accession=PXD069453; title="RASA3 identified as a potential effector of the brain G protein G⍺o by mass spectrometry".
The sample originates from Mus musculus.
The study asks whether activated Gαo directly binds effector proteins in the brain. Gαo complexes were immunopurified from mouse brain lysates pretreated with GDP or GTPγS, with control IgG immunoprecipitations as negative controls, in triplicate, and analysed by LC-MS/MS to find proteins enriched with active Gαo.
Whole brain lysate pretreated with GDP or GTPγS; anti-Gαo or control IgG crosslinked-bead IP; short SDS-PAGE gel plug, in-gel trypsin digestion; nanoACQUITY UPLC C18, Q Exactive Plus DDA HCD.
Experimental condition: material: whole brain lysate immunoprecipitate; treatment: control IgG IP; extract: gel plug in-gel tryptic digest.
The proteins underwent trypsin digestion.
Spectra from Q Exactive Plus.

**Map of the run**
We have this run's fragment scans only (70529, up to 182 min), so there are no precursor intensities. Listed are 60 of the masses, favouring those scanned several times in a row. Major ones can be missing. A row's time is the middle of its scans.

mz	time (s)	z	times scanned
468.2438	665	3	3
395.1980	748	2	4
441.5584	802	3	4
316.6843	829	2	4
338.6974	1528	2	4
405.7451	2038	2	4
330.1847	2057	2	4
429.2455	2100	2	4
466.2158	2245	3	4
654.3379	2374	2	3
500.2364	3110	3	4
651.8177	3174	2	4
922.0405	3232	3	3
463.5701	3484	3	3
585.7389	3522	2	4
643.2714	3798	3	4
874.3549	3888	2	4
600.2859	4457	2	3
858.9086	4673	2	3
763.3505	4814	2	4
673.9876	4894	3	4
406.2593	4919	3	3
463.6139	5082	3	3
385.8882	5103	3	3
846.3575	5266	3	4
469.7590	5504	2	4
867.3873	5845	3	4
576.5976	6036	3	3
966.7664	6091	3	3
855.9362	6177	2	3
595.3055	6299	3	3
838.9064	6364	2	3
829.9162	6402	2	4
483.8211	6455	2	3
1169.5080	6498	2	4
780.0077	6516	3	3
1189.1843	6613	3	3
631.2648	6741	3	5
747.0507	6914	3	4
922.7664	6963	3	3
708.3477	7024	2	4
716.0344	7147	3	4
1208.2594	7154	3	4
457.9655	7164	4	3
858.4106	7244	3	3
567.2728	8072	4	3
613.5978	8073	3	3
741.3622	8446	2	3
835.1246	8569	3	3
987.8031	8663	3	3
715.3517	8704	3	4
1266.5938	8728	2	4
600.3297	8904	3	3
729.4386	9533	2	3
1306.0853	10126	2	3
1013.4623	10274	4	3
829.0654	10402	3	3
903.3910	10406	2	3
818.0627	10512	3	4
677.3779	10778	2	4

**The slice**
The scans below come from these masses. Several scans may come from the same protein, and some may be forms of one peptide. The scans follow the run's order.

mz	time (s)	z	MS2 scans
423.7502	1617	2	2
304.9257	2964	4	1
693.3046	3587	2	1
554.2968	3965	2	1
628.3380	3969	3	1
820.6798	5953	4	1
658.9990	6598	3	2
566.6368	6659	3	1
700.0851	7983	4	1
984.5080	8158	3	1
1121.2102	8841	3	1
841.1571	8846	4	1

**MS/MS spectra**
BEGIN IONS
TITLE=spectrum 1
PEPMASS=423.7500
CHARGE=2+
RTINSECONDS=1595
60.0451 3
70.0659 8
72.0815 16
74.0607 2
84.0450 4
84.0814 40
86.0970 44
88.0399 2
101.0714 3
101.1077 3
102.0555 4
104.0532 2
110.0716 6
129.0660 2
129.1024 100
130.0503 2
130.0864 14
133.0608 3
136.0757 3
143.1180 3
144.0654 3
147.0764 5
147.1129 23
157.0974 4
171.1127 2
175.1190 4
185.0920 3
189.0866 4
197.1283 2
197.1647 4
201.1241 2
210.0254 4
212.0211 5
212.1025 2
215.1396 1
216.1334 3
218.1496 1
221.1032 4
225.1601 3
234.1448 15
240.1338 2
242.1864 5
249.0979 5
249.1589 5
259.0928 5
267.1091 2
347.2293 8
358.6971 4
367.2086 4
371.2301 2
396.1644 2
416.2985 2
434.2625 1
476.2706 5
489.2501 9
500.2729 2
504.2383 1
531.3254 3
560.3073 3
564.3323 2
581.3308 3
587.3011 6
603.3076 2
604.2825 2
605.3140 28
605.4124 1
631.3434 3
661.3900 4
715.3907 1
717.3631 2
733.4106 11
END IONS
Matched peaks:
- imm. S, 60.0451
- imm. E-H2O, 84.0450
- imm. K-NH3, 84.0814
- imm. L/I, 86.0970
- imm. K, 101.1077
- imm. E, 102.0555
- y1-H2O+, 129.1024
- y1-NH3+, 130.0864
- y1+, 147.1129
- y2-H2O+, 216.1334
- b2-NH3+, 225.1601
- y2+, 234.1448
- b2+, 242.1864
- y3+, 347.2293
- y6-NH3++, 358.6971
- y6++, 367.2086
- b3+, 371.2301
- y4+, 476.2706
- b4+, 500.2729
- y5-H2O+, 587.3011
- y5+, 605.3140
- y6+, 733.4106
Possible peptides:
- LKEEISK (confidence 90%)

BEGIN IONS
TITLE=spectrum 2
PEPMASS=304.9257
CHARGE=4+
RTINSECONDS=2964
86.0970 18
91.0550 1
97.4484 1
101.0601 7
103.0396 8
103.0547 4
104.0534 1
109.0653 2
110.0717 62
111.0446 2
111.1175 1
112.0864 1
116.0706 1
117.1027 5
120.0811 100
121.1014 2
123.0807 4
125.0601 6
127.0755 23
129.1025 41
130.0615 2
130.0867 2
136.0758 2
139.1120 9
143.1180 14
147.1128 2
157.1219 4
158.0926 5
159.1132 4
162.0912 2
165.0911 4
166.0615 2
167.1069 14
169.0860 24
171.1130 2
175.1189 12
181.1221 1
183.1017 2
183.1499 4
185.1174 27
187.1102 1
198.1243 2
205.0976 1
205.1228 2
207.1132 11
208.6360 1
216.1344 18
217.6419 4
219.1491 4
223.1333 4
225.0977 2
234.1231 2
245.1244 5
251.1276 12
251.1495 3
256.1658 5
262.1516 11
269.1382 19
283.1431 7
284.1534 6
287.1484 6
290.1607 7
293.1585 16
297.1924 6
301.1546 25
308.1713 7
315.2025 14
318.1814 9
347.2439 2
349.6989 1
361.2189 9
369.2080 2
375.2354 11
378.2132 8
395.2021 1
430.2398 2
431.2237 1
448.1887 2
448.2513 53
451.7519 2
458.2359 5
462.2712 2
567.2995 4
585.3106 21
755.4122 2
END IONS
Matched peaks:
- imm. L/I, 86.0970
- imm. H, 110.0717
- imm. R-NH3, 112.0864
- imm. F, 120.0811
- internal-GL-CO, 143.1180
- y1-NH3+, 158.0926
- internal-GL, 171.1130
- y1+, 175.1189
- b2-H2O+, 198.1243
- internal-FG, 205.0976
- b2+, 216.1344
- internal-HS, 225.0977
- y2-NH3+, 245.1244
- internal-LH, 251.1495
- y2+, 262.1516
- y5-H2O++, 284.1534
- y5++, 293.1585
- b3-H2O+, 297.1924
- internal-GLH, 308.1713
- b3+, 315.2025
- internal-FGL, 318.1814
- y6++, 349.6989
- y3+, 361.2189
- y7-H2O++, 369.2080
- y7++, 378.2132
- internal-GLHS, 395.2021
- y4-H2O+, 430.2398
- y4-NH3+, 431.2237
- y4+, 448.2513
- b4+, 462.2712
- y5-H2O+, 567.2995
- y5+, 585.3106
- y7+, 755.4122
Possible peptides:
- SKVFGLHSVSR (confidence 99%)
Protein: Dihydropyrimidinase-related protein 1 (Crmp1, P97427)

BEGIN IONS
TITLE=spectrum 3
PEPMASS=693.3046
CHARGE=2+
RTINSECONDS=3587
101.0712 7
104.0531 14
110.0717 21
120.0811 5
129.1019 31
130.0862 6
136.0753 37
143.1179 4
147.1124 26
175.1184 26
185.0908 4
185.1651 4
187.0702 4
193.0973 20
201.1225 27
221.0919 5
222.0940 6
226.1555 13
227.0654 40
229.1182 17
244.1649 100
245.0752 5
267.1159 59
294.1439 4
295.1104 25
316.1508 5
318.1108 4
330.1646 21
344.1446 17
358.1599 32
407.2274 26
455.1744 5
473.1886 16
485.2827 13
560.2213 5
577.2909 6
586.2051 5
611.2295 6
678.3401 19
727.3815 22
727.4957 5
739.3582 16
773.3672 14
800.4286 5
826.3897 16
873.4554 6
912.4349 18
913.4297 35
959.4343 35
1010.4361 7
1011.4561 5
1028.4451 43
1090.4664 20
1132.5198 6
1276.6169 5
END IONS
Matched peaks:
- y1-H2O+, 129.1019
- y1-NH3+, 130.0862
- imm. Y, 136.0753
- y1+, 147.1124
- internal-DL-CO, 201.1225
- y2-H2O+, 226.1555
- b2-H2O+, 227.0654
- internal-DL, 229.1182
- y2+, 244.1649
- b2+, 245.0752
- internal-LDS, 316.1508
- a3+, 330.1646
- internal-DLD, 344.1446
- b3+, 358.1599
- y3+, 407.2274
- b4-H2O+, 455.1744
- b4+, 473.1886
- b5+, 560.2213
- y7+, 739.3582
- y8+, 826.3897
- y9+, 913.4297
- y10-H2O+, 1010.4361
- y10+, 1028.4451
Possible peptides:
- [+42.0106]-SDLDSSSSSAYPK (confidence 99%)
Protein: ATP-dependent 6-phosphofructokinase, platelet type (Pfkp, Q9WUA3)

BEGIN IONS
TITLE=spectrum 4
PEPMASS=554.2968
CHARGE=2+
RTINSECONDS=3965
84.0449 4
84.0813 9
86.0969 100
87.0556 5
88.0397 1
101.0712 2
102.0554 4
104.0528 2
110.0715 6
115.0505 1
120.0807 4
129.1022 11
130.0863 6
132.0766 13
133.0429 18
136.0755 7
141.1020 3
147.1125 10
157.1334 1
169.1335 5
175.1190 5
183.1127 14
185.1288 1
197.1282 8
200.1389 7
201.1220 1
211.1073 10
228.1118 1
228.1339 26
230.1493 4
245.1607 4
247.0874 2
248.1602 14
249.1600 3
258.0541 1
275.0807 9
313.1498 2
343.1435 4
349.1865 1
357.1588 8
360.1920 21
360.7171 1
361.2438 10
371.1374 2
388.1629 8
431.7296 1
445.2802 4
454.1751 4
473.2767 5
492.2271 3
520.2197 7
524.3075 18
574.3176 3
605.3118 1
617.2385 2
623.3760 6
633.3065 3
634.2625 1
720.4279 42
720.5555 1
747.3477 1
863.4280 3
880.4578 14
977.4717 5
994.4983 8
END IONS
Matched peaks:
- imm. K-NH3, 84.0813
- imm. L/I, 86.0969
- imm. N, 87.0556
- y1-H2O+, 129.1022
- y1-NH3+, 130.0863
- imm. C(cam), 133.0429
- imm. Y, 136.0755
- y1+, 147.1125
- internal-PV-CO, 169.1335
- internal-PV, 197.1282
- a2+, 200.1389
- b2-NH3+, 211.1073
- b2+, 228.1339
- y2-H2O+, 230.1493
- internal-NC[+57.0215]-CO, 247.0874
- y2+, 248.1602
- internal-NC[+57.0215], 275.0807
- internal-C[+57.0215]PV, 357.1588
- internal-PVY, 360.1920
- y6++, 360.7171
- y3+, 361.2438
- b3-NH3+, 371.1374
- b3+, 388.1629
- y7-H2O++, 431.7296
- internal-PVYI, 473.2767
- internal-C[+57.0215]PVY, 520.2197
- y4+, 524.3075
- y5+, 623.3760
- y6+, 720.4279
- b6+, 747.3477
- y7-NH3+, 863.4280
- y7+, 880.4578
- y8-NH3+, 977.4717
- y8+, 994.4983
Possible peptides:
- INC[+57.0215]PVYITK (confidence 99%)
Protein: Dihydropyrimidinase-related protein 1 (Crmp1, P97427)

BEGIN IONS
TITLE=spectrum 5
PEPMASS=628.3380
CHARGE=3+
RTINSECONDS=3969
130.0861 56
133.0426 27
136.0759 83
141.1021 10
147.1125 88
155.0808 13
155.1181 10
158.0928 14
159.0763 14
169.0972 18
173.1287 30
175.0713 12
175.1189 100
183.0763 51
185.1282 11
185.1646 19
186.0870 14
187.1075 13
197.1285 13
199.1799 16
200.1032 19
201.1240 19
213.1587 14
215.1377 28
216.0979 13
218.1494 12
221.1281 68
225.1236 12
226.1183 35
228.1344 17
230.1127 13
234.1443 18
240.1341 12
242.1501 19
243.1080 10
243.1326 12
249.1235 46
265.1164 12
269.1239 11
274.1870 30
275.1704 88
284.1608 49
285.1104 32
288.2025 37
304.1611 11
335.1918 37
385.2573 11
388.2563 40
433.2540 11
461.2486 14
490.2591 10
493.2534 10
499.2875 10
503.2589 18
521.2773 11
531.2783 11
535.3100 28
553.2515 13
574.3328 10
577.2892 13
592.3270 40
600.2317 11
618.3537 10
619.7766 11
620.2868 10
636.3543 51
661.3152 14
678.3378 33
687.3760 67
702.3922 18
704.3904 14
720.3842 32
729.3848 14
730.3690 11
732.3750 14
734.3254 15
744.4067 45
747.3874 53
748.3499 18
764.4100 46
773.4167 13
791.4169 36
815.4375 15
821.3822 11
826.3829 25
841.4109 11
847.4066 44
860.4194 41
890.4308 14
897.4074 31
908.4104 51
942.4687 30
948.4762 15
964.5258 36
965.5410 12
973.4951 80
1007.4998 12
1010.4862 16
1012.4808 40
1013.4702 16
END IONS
Matched peaks:
- y1-NH3+, 130.0861
- y1+, 147.1125
- b2+, 228.1344
- y2+, 234.1443
- y3+, 335.1918
- b4+, 493.2534
- y5+, 535.3100
- b5+, 592.3270
- y6-H2O+, 618.3537
- y6+, 636.3543
- y13-NH3++, 687.3760
- b6+, 720.3842
- y7-NH3+, 747.3874
- y7+, 764.4100
- b7-H2O+, 773.4167
- b7+, 791.4169
- y9+, 964.5258
Possible peptides:
- LNQHVQAQSLQTSLTSK (confidence 99%)
Protein: Ubiquitin carboxyl-terminal hydrolase 54 (Usp54, Q8BL06)

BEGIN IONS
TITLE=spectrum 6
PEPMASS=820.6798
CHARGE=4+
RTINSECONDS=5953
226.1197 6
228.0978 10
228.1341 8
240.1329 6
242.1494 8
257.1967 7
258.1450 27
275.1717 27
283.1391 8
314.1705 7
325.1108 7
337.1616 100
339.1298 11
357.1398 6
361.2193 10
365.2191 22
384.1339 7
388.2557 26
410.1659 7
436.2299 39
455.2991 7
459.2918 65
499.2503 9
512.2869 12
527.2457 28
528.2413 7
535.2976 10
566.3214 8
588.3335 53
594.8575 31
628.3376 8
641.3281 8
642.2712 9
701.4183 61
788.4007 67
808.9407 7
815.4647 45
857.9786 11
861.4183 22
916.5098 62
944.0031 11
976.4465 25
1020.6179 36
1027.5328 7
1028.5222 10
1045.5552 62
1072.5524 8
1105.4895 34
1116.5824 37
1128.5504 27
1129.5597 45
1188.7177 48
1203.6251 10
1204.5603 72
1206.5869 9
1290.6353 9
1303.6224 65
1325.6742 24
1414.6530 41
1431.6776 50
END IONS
Matched peaks: nothing assigned
Possible peptides: no confident match

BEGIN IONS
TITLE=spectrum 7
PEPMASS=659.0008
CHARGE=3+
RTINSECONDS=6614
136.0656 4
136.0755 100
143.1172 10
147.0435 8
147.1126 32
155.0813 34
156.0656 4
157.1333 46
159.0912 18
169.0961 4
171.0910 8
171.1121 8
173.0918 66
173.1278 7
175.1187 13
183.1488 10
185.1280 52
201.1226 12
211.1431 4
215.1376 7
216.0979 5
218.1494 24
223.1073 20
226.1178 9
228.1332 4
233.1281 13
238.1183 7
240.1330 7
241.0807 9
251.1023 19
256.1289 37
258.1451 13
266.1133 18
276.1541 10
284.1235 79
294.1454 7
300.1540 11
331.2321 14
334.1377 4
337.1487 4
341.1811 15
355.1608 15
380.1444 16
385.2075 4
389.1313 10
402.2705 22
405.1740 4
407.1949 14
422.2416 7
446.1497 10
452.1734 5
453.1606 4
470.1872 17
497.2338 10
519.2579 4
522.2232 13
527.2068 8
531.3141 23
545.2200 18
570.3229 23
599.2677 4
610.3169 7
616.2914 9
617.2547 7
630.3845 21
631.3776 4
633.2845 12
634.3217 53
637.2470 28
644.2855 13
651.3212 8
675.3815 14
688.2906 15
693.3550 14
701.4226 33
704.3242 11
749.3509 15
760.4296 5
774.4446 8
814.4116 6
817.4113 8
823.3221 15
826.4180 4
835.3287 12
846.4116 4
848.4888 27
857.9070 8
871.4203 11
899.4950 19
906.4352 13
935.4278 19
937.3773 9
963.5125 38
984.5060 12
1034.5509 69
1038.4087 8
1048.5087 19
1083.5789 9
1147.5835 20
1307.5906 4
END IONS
Matched peaks:
- y1+, 147.1126
- a2+, 157.1333
- imm. W, 159.0912
- b2+, 185.1280
- y2+, 294.1454
- y3+, 422.2416
- y4-H2O+, 519.2579
- y5-CH4SO+, 570.3229
- y5+, 634.3217
- y6+, 749.3509
- y15++, 846.4116
- b17-NH3++, 906.4352
- y7+, 935.4278
- y8+, 1048.5087
- y9-CH4SO+, 1083.5789
- y9+, 1147.5835
Possible peptides:
- IAVGSDADVVIWDPDKM[+15.9949]K (confidence 99%)
Protein: Dihydropyrimidinase-related protein 1 (Crmp1, P97427)

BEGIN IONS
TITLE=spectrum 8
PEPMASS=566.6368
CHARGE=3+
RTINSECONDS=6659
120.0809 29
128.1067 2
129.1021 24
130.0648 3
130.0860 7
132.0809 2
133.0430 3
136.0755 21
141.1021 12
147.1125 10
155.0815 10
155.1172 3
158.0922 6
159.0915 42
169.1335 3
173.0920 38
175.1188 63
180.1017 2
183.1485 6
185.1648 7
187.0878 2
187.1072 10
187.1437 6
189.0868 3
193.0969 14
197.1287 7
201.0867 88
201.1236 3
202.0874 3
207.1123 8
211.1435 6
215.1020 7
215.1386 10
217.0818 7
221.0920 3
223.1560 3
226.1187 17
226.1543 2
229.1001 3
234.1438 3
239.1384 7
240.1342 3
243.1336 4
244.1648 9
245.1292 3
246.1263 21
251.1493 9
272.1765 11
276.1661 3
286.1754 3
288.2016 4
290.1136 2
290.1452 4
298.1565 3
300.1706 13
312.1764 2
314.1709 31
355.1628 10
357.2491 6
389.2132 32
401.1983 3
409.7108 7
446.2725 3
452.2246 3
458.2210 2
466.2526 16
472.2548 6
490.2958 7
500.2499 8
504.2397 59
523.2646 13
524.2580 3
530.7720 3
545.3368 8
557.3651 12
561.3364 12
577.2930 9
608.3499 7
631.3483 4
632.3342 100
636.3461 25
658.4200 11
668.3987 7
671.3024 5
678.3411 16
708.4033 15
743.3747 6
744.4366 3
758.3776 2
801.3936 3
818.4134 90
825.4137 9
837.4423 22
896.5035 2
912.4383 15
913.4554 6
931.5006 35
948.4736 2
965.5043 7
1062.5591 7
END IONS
Matched peaks:
- imm. F, 120.0809
- y1-NH3+, 158.0922
- y1+, 175.1188
- a2+, 223.1560
- b2+, 251.1493
- y2+, 276.1661
- b4+, 452.2246
- y4+, 490.2958
- b5+, 523.2646
- y5+, 561.3364
- a6+, 608.3499
- b6+, 636.3461
- y6+, 708.4033
- y7+, 837.4423
- y8-NH3+, 948.4736
- y8+, 965.5043
- y9+, 1062.5591
Possible peptides:
- HLNSALPQEFATLTR (confidence 99%)
Protein: Liprin-alpha 4 (Ppfia4, B8QI36)

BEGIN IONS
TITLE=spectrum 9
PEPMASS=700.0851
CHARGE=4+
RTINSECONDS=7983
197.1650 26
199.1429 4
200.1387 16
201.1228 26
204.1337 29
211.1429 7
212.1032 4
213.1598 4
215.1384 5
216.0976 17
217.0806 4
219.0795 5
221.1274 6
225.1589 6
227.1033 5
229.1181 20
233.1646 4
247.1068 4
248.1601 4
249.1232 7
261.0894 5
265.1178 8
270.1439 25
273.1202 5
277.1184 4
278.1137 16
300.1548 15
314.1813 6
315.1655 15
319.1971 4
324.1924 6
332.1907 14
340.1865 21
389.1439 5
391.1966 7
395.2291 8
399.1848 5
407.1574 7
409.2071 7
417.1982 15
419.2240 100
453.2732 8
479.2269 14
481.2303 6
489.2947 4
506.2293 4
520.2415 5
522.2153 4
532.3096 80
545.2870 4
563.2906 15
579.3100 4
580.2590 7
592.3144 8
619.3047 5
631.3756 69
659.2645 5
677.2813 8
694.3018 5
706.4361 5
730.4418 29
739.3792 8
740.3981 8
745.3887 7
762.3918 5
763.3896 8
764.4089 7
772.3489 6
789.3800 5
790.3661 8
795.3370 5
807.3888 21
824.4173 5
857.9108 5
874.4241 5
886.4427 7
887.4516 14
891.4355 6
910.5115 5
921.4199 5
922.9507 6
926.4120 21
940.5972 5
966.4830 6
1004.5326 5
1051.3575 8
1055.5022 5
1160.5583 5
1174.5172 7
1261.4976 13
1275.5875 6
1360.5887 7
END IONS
Matched peaks:
- internal-VV, 199.1429
- internal-TV, 201.1228
- y2+, 204.1337
- internal-PL, 211.1429
- internal-LV, 213.1598
- internal-SQ, 216.0976
- internal-VE, 229.1181
- internal-FE-CO, 249.1232
- b3-H2O+, 270.1439
- internal-SQG, 273.1202
- internal-FE, 277.1184
- internal-YN, 278.1137
- y3-H2O+, 314.1813
- y3-NH3+, 315.1655
- y3+, 332.1907
- internal-EYN-H2O, 389.1439
- internal-YNI, 391.1966
- b4-H2O+, 399.1848
- internal-EYN, 407.1574
- b4+, 417.1982
- y4+, 419.2240
- internal-EYNI, 520.2415
- y5+, 532.3096
- b5+, 580.2590
- y6+, 631.3756
- b6-NH3+, 677.2813
- b6+, 694.3018
- y7+, 730.4418
- b7-H2O+, 789.3800
- b7-NH3+, 790.3661
- b7+, 807.3888
- y16++, 857.9108
- y9+, 940.5972
Possible peptides:
- STVEYNIFEGM[+15.9949]EC[+57.0215]HGSPLVVISQGK (confidence 99%)
Protein: Dihydropyrimidinase-related protein 1 (Crmp1, P97427)

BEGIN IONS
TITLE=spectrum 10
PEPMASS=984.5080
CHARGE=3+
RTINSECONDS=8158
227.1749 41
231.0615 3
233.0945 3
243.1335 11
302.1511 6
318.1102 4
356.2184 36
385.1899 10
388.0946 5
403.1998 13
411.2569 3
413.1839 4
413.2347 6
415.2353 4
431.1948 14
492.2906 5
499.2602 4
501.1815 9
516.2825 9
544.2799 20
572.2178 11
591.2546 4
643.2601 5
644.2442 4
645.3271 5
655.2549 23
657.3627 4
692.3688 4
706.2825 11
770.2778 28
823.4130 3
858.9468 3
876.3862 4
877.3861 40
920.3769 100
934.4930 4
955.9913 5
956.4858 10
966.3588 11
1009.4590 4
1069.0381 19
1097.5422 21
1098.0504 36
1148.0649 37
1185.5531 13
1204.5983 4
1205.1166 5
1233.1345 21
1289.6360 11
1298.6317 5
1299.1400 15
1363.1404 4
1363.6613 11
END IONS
Matched peaks:
- b2+, 227.1749
- internal-MGI, 302.1511
- internal-EMG, 318.1102
- b3+, 356.2184
- internal-MGIT, 403.1998
- internal-LEMG, 431.1948
- y4+, 492.2906
- a5+, 516.2825
- b5+, 544.2799
- y11++, 645.3271
- b6+, 657.3627
- y6+, 692.3688
- b16-NH3++, 823.4130
- y15++, 858.9468
- y8+, 934.4930
- y17++, 955.9913
- y17++ M+1, 956.4858
- y19++, 1069.0381
- y20++, 1097.5422
- y20++ M+1, 1098.0504
- y21++, 1148.0649
- y22++, 1204.5983
- y23++, 1233.1345
- y11+, 1289.6360
- y24++, 1298.6317
- y24++ M+1, 1299.1400
- y25++, 1363.1404
Possible peptides:
- ILEMGITGPEGHALSRPEELEAEAVFR (confidence 90%)
Protein: Dihydropyrimidinase-related protein 1 (Crmp1, P97427)

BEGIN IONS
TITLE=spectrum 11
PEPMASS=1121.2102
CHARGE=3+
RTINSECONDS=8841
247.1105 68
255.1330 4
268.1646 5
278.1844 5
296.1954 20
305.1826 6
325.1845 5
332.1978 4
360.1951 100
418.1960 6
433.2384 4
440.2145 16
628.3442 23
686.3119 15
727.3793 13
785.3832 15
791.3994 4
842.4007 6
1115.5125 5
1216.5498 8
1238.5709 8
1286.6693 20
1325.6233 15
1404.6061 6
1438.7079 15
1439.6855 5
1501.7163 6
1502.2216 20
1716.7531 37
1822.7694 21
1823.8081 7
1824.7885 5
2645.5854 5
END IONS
Matched peaks:
- b2+, 247.1105
- internal-IPG, 268.1646
- b3-CH4SO+, 296.1954
- y3+, 305.1826
- internal-IPGG, 325.1845
- a3+, 332.1978
- b3+, 360.1951
- y4+, 433.2384
- internal-PGGID, 440.2145
- y6+, 727.3793
- y7+, 842.4007
- y10+, 1115.5125
- y11+, 1216.5498
- y13+, 1404.6061
- y28++, 1501.7163
- y28++ M+1, 1502.2216
- y16+, 1716.7531
Possible peptides:
- M[+15.9949]VIPGGIDVNTYLQKPSQGMTSADDFFQGTK (confidence 90%)
Protein: Dihydropyrimidinase-related protein 1 (Crmp1, P97427)

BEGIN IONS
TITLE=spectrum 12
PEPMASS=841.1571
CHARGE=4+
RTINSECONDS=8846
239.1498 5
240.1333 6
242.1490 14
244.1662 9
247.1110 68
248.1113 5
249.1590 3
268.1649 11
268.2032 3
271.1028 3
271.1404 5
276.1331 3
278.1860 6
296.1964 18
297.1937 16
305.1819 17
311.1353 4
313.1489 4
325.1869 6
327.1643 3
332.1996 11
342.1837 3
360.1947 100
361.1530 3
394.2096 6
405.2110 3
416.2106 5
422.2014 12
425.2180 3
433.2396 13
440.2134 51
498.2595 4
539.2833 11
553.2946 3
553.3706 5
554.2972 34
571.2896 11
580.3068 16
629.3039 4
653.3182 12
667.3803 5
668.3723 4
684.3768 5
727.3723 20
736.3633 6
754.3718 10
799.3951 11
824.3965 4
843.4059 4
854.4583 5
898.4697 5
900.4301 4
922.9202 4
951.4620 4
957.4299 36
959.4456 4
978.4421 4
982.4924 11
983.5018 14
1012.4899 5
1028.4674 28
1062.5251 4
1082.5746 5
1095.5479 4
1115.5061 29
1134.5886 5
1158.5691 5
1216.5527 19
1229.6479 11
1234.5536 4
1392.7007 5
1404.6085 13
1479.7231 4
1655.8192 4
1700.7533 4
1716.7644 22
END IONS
The same neutral mass as scan 11, at another charge and at about the same time. Recurring here: scan 11's b3+, y3+, y4+, y6+, y10+, y11+, y13+ and y16+.
Matched peaks:
- internal-LQ, 242.1490
- b2+, 247.1110
- internal-IPG, 268.1649
- internal-FQ, 276.1331
- b3-CH4SO+, 296.1964
- y3+, 305.1819
- internal-PSQ, 313.1489
- internal-IPGG, 325.1869
- a3+, 332.1996
- b3-H2O+, 342.1837
- b3+, 360.1947
- internal-YLQ, 405.2110
- y4-NH3+, 416.2106
- y4+, 433.2396
- internal-PGGID, 440.2134
- internal-PGGIDV, 539.2833
- b6+, 571.2896
- y5+, 580.3068
- b7+, 684.3768
- y6+, 727.3723
- b8+, 799.3951
- y7-H2O+, 824.3965
- b9+, 898.4697
- y17++, 922.9202
- y8+, 957.4299
- y18-NH3++, 978.4421
- y9+, 1028.4674
- b11-H2O+, 1095.5479
- y10+, 1115.5061
- b22-H2O++, 1158.5691
- y11+, 1216.5527
- y13+, 1404.6085
- y16+, 1716.7644
Possible peptides:
- M[+15.9949]VIPGGIDVNTYLQKPSQGMTSADDFFQGTK (confidence 99%)
Protein: Dihydropyrimidinase-related protein 1 (Crmp1, P97427)

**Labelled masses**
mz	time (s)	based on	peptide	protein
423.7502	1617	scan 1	LKEEISK	-
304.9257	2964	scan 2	SKVFGLHSVSR	Crmp1
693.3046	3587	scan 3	[+42.0106]-SDLDSSSSSAYPK	Pfkp
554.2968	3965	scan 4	INC[+57.0215]PVYITK	Crmp1
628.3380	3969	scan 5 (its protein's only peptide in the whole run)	LNQHVQAQSLQTSLTSK	Usp54 (rests on one peptide)
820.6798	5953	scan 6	unknown	-
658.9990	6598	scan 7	IAVGSDADVVIWDPDKM[+15.9949]K	Crmp1
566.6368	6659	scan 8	HLNSALPQEFATLTR	Ppfia4
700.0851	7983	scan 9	STVEYNIFEGM[+15.9949]EC[+57.0215]HGSPLVVISQGK	Crmp1
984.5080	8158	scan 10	ILEMGITGPEGHALSRPEELEAEAVFR	Crmp1
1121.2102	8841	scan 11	M[+15.9949]VIPGGIDVNTYLQKPSQGMTSADDFFQGTK	Crmp1
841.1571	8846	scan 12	M[+15.9949]VIPGGIDVNTYLQKPSQGMTSADDFFQGTK	Crmp1

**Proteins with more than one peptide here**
- Scans 2, 4, 7, 9, 10, 11 and 12: 6 peptides of Dihydropyrimidinase-related protein 1 (Crmp1, P97427). These scans cover residues 64-94, 212-238, 246-254, 401-418, 427-451 and 486-496 of its 572 residues.